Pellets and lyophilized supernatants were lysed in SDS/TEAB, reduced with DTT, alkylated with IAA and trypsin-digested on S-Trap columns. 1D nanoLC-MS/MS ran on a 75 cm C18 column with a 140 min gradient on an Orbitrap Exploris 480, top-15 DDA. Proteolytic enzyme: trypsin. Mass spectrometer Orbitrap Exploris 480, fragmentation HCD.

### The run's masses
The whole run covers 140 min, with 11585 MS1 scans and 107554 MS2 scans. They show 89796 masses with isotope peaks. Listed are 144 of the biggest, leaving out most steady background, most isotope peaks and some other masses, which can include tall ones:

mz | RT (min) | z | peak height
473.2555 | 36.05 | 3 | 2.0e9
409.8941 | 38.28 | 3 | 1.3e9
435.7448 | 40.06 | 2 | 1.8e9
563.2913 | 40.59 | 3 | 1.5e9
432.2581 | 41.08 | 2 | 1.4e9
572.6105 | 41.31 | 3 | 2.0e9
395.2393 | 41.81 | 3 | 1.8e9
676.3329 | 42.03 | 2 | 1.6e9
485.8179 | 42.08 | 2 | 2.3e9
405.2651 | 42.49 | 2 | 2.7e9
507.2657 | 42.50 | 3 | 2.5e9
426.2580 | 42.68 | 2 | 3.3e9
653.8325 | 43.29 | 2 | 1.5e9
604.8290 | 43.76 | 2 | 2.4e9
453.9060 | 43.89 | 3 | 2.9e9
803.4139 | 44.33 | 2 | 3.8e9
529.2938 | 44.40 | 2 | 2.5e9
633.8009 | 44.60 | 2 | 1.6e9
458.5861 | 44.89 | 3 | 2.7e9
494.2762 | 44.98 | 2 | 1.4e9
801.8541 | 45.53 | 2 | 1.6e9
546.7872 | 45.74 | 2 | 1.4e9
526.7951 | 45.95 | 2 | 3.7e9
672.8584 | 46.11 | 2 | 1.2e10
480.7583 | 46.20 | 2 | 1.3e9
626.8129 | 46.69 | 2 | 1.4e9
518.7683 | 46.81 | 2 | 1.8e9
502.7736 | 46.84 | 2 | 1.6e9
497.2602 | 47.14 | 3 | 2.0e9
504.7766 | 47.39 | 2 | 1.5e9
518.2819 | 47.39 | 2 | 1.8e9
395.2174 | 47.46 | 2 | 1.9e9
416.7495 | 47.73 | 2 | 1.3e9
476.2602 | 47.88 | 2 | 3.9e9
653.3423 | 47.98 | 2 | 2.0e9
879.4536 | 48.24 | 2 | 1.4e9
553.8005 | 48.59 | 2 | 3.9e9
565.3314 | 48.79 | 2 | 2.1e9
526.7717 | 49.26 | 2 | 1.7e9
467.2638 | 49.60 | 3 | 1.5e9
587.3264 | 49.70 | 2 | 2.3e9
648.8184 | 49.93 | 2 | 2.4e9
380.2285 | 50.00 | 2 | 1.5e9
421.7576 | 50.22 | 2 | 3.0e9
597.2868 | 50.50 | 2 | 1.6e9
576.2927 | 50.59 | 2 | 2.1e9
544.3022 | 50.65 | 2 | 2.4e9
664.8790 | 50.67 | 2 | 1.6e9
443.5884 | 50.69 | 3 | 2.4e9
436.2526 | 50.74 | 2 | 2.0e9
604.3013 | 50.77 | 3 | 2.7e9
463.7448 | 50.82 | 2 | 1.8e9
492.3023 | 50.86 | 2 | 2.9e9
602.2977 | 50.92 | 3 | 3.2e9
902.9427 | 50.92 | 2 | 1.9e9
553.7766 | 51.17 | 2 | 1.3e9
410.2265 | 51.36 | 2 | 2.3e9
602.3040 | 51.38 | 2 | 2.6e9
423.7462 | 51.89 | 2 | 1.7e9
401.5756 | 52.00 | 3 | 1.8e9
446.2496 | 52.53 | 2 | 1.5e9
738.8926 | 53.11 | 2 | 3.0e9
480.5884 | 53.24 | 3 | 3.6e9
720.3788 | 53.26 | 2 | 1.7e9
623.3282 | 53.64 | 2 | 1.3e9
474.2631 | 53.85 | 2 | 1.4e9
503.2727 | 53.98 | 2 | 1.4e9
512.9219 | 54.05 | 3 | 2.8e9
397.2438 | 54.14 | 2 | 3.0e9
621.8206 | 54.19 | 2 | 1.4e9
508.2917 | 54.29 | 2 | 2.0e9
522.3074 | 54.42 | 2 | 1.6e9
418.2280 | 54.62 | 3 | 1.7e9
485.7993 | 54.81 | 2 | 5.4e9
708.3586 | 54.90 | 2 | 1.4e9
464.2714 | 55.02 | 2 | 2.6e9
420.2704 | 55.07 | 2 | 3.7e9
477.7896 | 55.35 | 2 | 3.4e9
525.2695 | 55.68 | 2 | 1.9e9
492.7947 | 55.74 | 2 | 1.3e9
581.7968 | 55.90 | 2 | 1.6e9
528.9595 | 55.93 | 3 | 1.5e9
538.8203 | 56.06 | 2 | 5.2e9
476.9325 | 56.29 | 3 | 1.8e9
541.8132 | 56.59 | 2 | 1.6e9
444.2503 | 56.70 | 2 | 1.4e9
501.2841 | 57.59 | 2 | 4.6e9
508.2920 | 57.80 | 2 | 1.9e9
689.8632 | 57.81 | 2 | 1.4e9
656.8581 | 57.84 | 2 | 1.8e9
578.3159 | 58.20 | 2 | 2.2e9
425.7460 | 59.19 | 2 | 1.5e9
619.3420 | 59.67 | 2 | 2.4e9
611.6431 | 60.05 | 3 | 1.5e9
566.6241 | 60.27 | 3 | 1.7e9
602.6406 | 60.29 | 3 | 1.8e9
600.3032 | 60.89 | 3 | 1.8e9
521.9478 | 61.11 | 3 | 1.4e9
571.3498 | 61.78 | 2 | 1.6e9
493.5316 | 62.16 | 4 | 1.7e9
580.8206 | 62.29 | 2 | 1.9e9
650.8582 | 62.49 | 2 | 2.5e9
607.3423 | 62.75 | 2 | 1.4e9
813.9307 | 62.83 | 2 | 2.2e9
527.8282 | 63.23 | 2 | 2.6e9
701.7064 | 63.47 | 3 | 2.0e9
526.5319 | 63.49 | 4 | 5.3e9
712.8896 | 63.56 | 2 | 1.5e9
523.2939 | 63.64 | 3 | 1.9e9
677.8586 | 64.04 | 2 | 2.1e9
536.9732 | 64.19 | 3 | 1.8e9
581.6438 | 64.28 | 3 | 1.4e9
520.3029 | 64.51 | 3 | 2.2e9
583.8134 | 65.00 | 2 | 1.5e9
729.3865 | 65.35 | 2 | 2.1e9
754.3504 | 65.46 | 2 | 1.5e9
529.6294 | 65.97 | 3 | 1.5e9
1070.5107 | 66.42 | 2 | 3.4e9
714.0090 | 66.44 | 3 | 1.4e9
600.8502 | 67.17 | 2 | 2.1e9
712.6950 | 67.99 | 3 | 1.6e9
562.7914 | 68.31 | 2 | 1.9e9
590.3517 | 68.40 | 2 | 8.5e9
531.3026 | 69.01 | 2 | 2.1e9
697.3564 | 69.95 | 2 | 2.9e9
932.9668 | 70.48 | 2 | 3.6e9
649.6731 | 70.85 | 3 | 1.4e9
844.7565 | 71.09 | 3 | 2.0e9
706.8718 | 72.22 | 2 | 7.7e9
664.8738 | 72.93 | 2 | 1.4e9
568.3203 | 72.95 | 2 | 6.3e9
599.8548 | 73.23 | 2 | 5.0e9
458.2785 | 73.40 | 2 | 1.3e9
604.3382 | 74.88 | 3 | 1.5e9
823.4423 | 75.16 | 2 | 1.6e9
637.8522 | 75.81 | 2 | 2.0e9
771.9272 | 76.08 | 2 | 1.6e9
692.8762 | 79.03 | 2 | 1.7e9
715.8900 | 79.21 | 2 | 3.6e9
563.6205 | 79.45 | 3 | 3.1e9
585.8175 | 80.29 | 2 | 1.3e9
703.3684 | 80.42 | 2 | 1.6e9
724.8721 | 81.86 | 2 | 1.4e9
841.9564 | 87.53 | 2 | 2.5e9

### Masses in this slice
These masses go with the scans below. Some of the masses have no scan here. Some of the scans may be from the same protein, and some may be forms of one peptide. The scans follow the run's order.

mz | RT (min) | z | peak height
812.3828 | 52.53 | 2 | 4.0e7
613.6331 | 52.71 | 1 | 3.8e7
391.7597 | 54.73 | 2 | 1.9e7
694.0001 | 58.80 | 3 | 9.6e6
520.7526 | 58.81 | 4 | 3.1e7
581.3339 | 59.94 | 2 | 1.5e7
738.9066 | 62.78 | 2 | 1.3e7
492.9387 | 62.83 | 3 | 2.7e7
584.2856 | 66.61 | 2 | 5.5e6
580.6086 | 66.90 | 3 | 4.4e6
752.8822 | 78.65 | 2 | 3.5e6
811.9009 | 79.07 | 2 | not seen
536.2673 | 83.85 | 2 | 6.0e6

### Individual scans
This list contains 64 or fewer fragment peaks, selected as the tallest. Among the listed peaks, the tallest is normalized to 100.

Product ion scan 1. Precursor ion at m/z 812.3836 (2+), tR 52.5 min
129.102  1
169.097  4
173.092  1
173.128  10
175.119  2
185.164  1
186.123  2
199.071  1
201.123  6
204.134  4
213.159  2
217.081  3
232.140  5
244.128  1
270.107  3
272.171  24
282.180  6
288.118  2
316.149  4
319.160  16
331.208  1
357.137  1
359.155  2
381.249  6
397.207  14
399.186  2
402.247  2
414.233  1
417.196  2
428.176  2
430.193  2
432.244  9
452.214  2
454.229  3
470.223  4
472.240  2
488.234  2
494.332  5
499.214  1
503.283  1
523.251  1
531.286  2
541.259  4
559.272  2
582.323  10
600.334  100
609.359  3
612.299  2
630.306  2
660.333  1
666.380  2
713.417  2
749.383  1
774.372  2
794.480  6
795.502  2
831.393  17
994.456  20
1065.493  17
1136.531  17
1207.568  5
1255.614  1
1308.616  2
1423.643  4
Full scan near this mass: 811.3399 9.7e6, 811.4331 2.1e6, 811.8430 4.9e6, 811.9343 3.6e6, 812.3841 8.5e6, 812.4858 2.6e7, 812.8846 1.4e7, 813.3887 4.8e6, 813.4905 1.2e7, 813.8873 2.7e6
Peak annotations:
y1 175.12
y2 232.14
y3 331.21
y4 402.25
y5 531.29
y6 660.33
y7 774.37
y8 831.39
y9 994.46
y10 1065.49
y11 1136.53
y12 1207.57
y13 1308.62
y14 1423.64
b2 201.12
b3 316.15
b4 417.20
b5 488.23
b6 559.27
b7 630.31
b4-H2O 399.19
b5-H2O 470.22
b6-H2O 541.26
b7-H2O 612.30
a2 173.13
int. TAA 244.13
int. DTA-H2O 270.11
int. DTA 288.12
int. DTAA 359.16
Interpretation: SIDTAAAYGNEEAVGR (99%)
Source protein: Aldo/keto reductase (DWX27_03095, A0A3E4KXU9, Bacteroides intestinalis)

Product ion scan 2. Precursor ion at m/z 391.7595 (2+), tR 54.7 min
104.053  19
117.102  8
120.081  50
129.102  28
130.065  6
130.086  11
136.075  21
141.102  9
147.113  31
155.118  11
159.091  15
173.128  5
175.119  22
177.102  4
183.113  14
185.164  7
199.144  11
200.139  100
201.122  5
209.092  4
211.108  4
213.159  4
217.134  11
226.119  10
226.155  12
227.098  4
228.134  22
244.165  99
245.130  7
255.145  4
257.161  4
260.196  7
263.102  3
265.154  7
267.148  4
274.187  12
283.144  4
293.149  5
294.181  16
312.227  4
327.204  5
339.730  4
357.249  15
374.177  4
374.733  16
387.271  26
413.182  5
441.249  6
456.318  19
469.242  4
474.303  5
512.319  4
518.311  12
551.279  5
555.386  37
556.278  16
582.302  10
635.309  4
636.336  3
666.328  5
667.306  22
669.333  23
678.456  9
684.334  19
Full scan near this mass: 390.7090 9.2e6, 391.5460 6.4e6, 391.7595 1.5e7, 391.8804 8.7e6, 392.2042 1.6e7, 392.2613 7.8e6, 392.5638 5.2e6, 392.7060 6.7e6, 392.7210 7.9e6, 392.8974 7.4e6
Peak annotations:
y1 147.11
y2 244.17
y3 357.25
y4 456.32
y5 555.39
b2 228.13
b3 327.20
y1-H2O 129.10
y1-NH3 130.09
y2-H2O 226.16
b2-NH3 211.11
a2 200.14
int. IVV 312.23
Interpretation: NIVVIPK (99%)
Source protein: Aldo/keto reductase (DWX27_03095, A0A3E4KXU9, Bacteroides intestinalis)

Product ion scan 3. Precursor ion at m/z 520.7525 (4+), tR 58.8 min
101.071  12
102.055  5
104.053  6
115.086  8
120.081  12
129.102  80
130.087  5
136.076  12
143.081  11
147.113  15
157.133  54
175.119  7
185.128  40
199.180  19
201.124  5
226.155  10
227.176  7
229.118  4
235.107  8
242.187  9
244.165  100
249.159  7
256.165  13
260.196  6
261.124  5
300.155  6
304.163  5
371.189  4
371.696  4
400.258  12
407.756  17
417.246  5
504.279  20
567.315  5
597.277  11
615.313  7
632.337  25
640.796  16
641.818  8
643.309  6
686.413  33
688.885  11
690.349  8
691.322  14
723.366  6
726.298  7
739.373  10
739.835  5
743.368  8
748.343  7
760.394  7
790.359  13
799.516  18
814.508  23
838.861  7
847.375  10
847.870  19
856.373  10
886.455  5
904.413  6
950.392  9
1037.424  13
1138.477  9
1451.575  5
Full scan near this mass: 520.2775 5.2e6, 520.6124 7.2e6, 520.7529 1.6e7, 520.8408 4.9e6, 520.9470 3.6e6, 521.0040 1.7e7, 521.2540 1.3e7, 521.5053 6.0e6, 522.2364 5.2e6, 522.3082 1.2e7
Peak annotations:
y1 147.11
y2 244.17
y6 739.37
y7 886.46
y9 2+ 597.28
y10 2+ 640.80
y11 2+ 691.32
y12 2+ 748.34
y14 2+ 856.37
b2 185.13
b3 256.17
y1-H2O 129.10
y1-NH3 130.09
y2-H2O 226.16
y12-NH3 2+ 739.84
y13-NH3 2+ 790.36
y14-H2O 2+ 847.38
y14-NH3 2+ 847.87
y15-NH3 2+ 904.41
b6-H2O 567.32
a2 157.13
int. AA-CO 115.09
int. AA 143.08
int. LD-CO 201.12
int. LD 229.12
int. FS 235.11
int. ALD 300.16
imm. F 120.08
Interpretation: IAALDTNTSC(+57.02)FFSHRDPK (99%)
Source protein: Aldo/keto reductase (DWX27_03095, A0A3E4KXU9, Bacteroides intestinalis)
Probably mixed in: IKEWELQQSLER, charge 3, m/z 520.28; its peaks: y1 175.12, b2 242.19, y2 304.16, y3 417.25, y4 504.28, y5 632.34, y6 760.39

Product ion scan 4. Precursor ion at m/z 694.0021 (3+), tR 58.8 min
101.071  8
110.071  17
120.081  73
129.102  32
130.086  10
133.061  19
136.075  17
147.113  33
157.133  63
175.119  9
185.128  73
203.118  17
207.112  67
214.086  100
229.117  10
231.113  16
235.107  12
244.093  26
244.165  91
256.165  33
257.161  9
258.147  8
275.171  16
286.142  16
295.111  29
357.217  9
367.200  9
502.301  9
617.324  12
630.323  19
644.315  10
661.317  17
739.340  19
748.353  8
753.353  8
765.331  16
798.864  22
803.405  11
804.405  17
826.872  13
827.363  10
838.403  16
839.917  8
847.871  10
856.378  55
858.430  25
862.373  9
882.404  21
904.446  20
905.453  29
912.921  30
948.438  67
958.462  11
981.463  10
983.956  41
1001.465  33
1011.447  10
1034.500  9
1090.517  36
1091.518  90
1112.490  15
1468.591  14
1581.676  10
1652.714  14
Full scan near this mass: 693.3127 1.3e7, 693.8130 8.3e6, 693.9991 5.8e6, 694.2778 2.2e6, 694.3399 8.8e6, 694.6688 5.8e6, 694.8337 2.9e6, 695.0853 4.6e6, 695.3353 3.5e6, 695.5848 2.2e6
Same neutral mass as scan 3, in a different charge state and at about the same time. Recurring here: that scan's b2, b3, y1, y2 and y14 2+.
Peak annotations:
y1 147.11
y2 244.17
y4 2+ 258.15
y13 2+ 798.86
y14 2+ 856.38
y15 2+ 912.92
y16 2+ 948.44
y17 2+ 983.96
b2 185.13
b3 256.17
y1-H2O 129.10
y1-NH3 130.09
y12-H2O 2+ 739.34
y14-NH3 2+ 847.87
a2 157.13
int. FS-CO 207.11
int. LD 229.12
int. FS 235.11
imm. H 110.07
imm. F 120.08
Interpretation: IAALDTNTSC(+57.02)FFSHRDPK (99%)
Source protein: Aldo/keto reductase (DWX27_03095, A0A3E4KXU9, Bacteroides intestinalis)
Probably mixed in: FM(+15.99)GETWDQVQK, charge 2, m/z 692.81; its peaks: y2 275.17, b2 295.11, y4 502.30, y5 617.32, y6 803.41, y7 904.45, y9 1090.52

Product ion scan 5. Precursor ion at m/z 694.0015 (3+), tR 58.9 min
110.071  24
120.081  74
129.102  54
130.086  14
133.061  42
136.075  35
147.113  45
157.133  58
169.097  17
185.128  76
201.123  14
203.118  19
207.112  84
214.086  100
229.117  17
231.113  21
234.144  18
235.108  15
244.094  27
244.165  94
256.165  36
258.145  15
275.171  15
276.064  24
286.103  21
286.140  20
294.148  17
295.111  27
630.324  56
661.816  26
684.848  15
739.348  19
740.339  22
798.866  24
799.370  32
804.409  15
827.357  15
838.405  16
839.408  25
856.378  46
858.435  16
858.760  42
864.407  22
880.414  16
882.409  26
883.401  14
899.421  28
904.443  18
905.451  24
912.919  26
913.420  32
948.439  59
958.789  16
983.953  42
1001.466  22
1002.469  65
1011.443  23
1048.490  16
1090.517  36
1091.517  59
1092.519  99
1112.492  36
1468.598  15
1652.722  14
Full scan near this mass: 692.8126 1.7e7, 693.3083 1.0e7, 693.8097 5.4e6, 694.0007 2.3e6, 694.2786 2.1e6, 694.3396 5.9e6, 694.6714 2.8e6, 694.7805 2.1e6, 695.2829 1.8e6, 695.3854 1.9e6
The same neutral mass as scan 3, at another charge and at about the same time. Recurring here: scan 3's b2, b3, y1, y2 and y14 2+.
Peak annotations:
y1 147.11
y2 244.17
y13 2+ 798.87
y14 2+ 856.38
y15 2+ 912.92
y16 2+ 948.44
y17 2+ 983.95
b2 185.13
b3 256.17
y1-H2O 129.10
y1-NH3 130.09
a2 157.13
imm. H 110.07
imm. F 120.08
y13 2+ iso1 799.37
y15 2+ iso1 913.42
Interpretation: IAALDTNTSC(+57.02)FFSHRDPK (90%)
Source protein: Aldo/keto reductase (DWX27_03095, A0A3E4KXU9, Bacteroides intestinalis)

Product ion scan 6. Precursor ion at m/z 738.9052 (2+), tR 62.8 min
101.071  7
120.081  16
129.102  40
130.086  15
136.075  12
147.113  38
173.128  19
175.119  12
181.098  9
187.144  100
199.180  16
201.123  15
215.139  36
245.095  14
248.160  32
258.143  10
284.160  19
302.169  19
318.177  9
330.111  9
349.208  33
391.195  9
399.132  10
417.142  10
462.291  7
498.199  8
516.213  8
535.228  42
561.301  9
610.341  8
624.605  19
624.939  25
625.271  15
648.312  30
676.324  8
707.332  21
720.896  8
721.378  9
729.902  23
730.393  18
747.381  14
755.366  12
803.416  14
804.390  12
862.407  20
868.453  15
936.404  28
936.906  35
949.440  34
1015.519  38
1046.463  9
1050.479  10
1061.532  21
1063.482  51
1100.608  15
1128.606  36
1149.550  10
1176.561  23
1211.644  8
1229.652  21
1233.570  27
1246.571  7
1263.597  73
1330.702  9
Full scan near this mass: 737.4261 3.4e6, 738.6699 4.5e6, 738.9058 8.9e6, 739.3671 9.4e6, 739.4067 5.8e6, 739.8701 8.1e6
Peak annotations:
y1 147.11
y2 248.16
y3 349.21
y4 462.29
y10 2+ 610.34
b3 258.14
b7 755.37
b8 868.45
b9 1015.52
b10 1128.61
b11 1229.65
b12 1330.70
y1-H2O 129.10
y1-NH3 130.09
b11-H2O 1211.64
a10 1100.61
precursor-H2O 2+ 729.90
precursor-NH3 2+ 730.39
imm. F 120.08
Interpretation: SGIPREDLFITTK (99%)
Source protein: Aldo/keto reductase (DWX27_03095, A0A3E4KXU9, Bacteroides intestinalis)
Probably mixed in: TISLNSDVIGC(+57.02)GGGK, charge 2, m/z 739.37; its peaks: b2 215.14, b3 302.17, y4 318.18, y6 535.23, y7 648.31, y8 747.38, y9 862.41, y10 949.44, y11 1063.48, y12 1176.56, y13 1263.60

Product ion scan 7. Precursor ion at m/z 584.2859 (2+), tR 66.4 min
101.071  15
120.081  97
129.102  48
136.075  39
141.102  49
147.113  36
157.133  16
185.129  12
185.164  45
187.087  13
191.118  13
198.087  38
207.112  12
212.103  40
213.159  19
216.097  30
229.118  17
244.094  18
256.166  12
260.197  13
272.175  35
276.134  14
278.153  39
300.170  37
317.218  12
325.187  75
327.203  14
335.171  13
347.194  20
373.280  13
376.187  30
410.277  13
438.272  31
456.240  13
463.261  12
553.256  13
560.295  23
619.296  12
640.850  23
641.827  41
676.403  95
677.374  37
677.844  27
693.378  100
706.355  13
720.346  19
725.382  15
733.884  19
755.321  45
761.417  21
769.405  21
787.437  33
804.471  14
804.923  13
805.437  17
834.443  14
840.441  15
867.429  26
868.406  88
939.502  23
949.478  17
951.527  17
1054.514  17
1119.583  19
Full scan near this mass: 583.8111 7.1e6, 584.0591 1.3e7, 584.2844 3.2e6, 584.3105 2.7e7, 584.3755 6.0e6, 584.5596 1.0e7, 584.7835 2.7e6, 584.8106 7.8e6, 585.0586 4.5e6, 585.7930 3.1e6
Peak annotations:
y1 147.11
y5 553.26
y7 755.32
y8 868.41
b2 300.17
y1-H2O 129.10
a2 272.18
imm. Y 136.08
Interpretation: LWISDAGYDK (90%)
Source protein: Aldo/keto reductase (DWX27_03095, A0A3E4KXU9, Bacteroides intestinalis)
Probably mixed in: IVNEPTAAALAYGIDKANKDMK, charge 4, m/z 584.06; its peaks: b2 213.16, y2 278.15, b3 327.20, y6 706.36, b7 725.38, y8 949.48, y10 1119.58

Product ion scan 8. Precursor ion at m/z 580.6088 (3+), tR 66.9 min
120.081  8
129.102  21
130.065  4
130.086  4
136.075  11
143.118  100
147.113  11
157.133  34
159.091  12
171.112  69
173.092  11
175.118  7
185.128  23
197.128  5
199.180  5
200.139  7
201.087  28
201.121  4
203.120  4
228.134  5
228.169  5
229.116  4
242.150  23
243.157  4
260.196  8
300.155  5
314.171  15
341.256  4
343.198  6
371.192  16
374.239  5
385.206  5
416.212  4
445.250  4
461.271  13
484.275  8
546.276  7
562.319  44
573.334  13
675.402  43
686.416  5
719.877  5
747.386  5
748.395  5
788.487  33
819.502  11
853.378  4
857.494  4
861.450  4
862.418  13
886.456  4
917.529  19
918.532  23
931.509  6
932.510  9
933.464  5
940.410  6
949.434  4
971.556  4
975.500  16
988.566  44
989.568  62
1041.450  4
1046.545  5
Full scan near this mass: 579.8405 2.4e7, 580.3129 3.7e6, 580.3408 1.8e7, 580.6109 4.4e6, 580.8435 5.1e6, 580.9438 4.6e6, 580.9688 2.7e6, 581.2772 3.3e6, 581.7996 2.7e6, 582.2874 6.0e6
Peak annotations:
y1 175.12
y4 546.28
y6 853.38
y7 940.41
y8 1041.45
b2 185.13
b5 484.28
a2 157.13
a3 228.17
imm. F 120.08
Interpretation: IAALDTNTSC(+57.02)FFSHR (90%)
Source protein: Aldo/keto reductase (DWX27_03095, A0A3E4KXU9, Bacteroides intestinalis)
Probably mixed in: AVAELITSNLK, charge 2, m/z 579.84; its peaks: y1 147.11, b2 171.11, b3 242.15, y2 260.20, b4 371.19, y3 374.24, y4 461.27, y5 562.32, y6 675.40, y7 788.49, y8 917.53, y9 988.57

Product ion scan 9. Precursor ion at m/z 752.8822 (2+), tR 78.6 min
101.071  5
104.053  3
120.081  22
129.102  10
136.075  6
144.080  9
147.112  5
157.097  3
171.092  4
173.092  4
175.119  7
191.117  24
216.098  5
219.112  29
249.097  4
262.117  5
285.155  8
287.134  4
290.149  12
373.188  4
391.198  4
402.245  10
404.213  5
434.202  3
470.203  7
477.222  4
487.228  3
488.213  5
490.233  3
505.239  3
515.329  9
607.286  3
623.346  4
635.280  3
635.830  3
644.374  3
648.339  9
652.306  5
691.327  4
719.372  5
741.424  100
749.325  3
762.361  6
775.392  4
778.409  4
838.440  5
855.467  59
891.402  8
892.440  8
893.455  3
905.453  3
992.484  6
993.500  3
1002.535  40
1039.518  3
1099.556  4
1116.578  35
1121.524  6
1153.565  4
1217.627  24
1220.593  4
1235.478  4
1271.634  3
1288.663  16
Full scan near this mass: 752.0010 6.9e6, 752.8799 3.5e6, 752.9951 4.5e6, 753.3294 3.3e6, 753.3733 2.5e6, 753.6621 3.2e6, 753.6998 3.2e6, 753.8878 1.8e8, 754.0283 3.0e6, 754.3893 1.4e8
Peak annotations:
y1 147.11
y4 404.21
y6 648.34
y7 719.37
y8 905.45
y9 992.48
y10 1121.52
y11 1220.59
b2 157.10
b3 285.16
a2 129.10
imm. Q 101.07
imm. F 120.08
Interpretation: GVQVESWAPFAEGK (90%)
Source protein: Aldo/keto reductase (DWX27_03095, A0A3E4KXU9, Bacteroides intestinalis)

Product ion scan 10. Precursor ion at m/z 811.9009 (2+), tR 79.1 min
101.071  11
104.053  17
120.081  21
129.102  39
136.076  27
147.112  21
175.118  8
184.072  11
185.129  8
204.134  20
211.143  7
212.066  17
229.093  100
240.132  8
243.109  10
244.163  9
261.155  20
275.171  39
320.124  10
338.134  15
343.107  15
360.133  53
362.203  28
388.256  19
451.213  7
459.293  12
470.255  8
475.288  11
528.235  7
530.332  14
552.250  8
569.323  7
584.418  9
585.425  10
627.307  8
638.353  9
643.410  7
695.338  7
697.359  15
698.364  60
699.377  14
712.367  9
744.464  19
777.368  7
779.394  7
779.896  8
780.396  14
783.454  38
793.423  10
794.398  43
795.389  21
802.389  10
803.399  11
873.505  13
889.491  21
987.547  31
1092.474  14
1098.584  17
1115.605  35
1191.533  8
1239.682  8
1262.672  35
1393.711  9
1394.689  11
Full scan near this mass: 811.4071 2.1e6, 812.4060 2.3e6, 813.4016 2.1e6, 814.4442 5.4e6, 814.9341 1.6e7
Peak annotations:
y1 147.11
y2 204.13
y3 275.17
y4 388.26
y5 459.29
y6 530.33
y7 643.41
y8 744.46
y9 873.51
y10 987.55
y11 1115.61
y12 1262.67
y13 1393.71
y13 2+ 697.36
b2 229.09
b3 360.13
b9 1092.47
y1-H2O 129.10
y11-NH3 1098.58
b2-NH3 212.07
b3-NH3 343.11
precursor-H2O 2+ 802.39
int. LA 185.13
int. QN 243.11
imm. Q 101.07
imm. M 104.05
imm. F 120.08
Interpretation: NNMFQNETLAAIAGK at M+1 (99%)
Source protein: Aldo/keto reductase (DWX27_03095, A0A3E4KXU9, Bacteroides intestinalis)

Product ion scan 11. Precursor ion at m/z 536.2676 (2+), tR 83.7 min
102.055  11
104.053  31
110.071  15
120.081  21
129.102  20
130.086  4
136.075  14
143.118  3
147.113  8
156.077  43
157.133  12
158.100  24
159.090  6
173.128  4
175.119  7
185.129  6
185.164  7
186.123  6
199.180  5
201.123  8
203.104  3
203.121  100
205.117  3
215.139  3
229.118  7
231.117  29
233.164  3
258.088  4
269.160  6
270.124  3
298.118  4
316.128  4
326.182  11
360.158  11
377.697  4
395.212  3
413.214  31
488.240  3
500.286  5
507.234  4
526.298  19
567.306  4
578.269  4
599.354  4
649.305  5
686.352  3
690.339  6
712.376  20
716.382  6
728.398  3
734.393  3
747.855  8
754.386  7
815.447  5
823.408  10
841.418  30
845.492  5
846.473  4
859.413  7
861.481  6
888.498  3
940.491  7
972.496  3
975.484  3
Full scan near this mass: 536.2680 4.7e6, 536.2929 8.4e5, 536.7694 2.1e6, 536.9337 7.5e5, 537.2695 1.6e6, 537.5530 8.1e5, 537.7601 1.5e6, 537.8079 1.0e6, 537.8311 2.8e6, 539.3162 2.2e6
Peak annotations:
y1 156.08
y2 269.16
y3 326.18
y4 413.21
y5 526.30
y6 712.38
y7 841.42
y8 940.49
b2 231.12
b3 360.16
y7-H2O 823.41
a2 203.12
int. LS-CO 173.13
int. LS 201.12
int. VE 229.12
int. EW-H2O 298.12
int. EW 316.13
imm. E 102.06
imm. M 104.05
imm. H 110.07
imm. W 159.09
Interpretation: MVEWLSGLH (99%)
Source protein: Aldo/keto reductase (DWX27_03095, A0A3E4KXU9, Bacteroides intestinalis)

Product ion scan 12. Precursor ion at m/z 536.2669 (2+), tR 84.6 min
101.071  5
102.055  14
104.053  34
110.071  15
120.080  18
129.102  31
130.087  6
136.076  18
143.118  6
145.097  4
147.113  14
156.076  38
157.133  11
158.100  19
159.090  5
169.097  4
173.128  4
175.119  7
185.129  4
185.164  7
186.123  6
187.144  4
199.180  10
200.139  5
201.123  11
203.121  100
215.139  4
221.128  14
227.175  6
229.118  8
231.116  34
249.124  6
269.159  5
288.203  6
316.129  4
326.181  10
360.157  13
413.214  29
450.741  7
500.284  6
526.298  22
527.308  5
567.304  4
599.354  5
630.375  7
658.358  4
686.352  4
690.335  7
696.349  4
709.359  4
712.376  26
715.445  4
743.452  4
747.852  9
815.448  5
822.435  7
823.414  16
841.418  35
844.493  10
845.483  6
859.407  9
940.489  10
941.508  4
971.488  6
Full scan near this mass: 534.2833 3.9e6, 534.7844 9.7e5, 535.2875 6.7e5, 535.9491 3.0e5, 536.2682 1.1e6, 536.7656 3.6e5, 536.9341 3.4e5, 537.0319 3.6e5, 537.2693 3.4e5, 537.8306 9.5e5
The same precursor as scan 11. Shared peaks include that scan's y1, y2, y3, y4, y5, y6, y7 and y8.
Peak annotations:
y1 156.08
y2 269.16
y3 326.18
y4 413.21
y5 526.30
y6 712.38
y7 841.42
y8 940.49
b2 231.12
b3 360.16
y7-H2O 823.41
a2 203.12
int. LS-CO 173.13
int. LS 201.12
int. VE 229.12
int. EW 316.13
imm. E 102.06
imm. M 104.05
imm. H 110.07
imm. W 159.09
Interpretation: MVEWLSGLH (99%)
Source protein: Aldo/keto reductase (DWX27_03095, A0A3E4KXU9, Bacteroides intestinalis)

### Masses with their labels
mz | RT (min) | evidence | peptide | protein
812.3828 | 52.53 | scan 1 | SIDTAAAYGNEEAVGR | Aldo/keto reductase (A0A3E4KXU9)
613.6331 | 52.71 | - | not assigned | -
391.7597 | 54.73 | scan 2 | NIVVIPK | Aldo/keto reductase (A0A3E4KXU9)
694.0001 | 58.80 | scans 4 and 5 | IAALDTNTSC(+57.02)FFSHRDPK | Aldo/keto reductase (A0A3E4KXU9)
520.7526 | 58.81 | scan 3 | IAALDTNTSC(+57.02)FFSHRDPK | Aldo/keto reductase (A0A3E4KXU9)
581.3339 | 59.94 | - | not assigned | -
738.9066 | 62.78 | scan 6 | SGIPREDLFITTK | Aldo/keto reductase (A0A3E4KXU9)
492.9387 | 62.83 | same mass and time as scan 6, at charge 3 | SGIPREDLFITTK | Aldo/keto reductase (A0A3E4KXU9)
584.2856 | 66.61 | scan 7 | LWISDAGYDK | Aldo/keto reductase (A0A3E4KXU9)
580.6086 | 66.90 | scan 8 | IAALDTNTSC(+57.02)FFSHR | Aldo/keto reductase (A0A3E4KXU9)
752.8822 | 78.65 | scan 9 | GVQVESWAPFAEGK | Aldo/keto reductase (A0A3E4KXU9)
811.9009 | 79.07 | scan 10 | NNMFQNETLAAIAGK at M+1 | Aldo/keto reductase (A0A3E4KXU9)
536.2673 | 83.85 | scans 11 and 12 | MVEWLSGLH | Aldo/keto reductase (A0A3E4KXU9)

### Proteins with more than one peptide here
- Scans 1, 2, 3, 4, 5, 6, 7, 8, 9, 10, 11 and 12: 9 peptides of Aldo/keto reductase (DWX27_03095, A0A3E4KXU9, Bacteroides intestinalis). These scans cover residues 42-57, 62-84, 177-205, 222-228 and 254-280 of its 280 residues.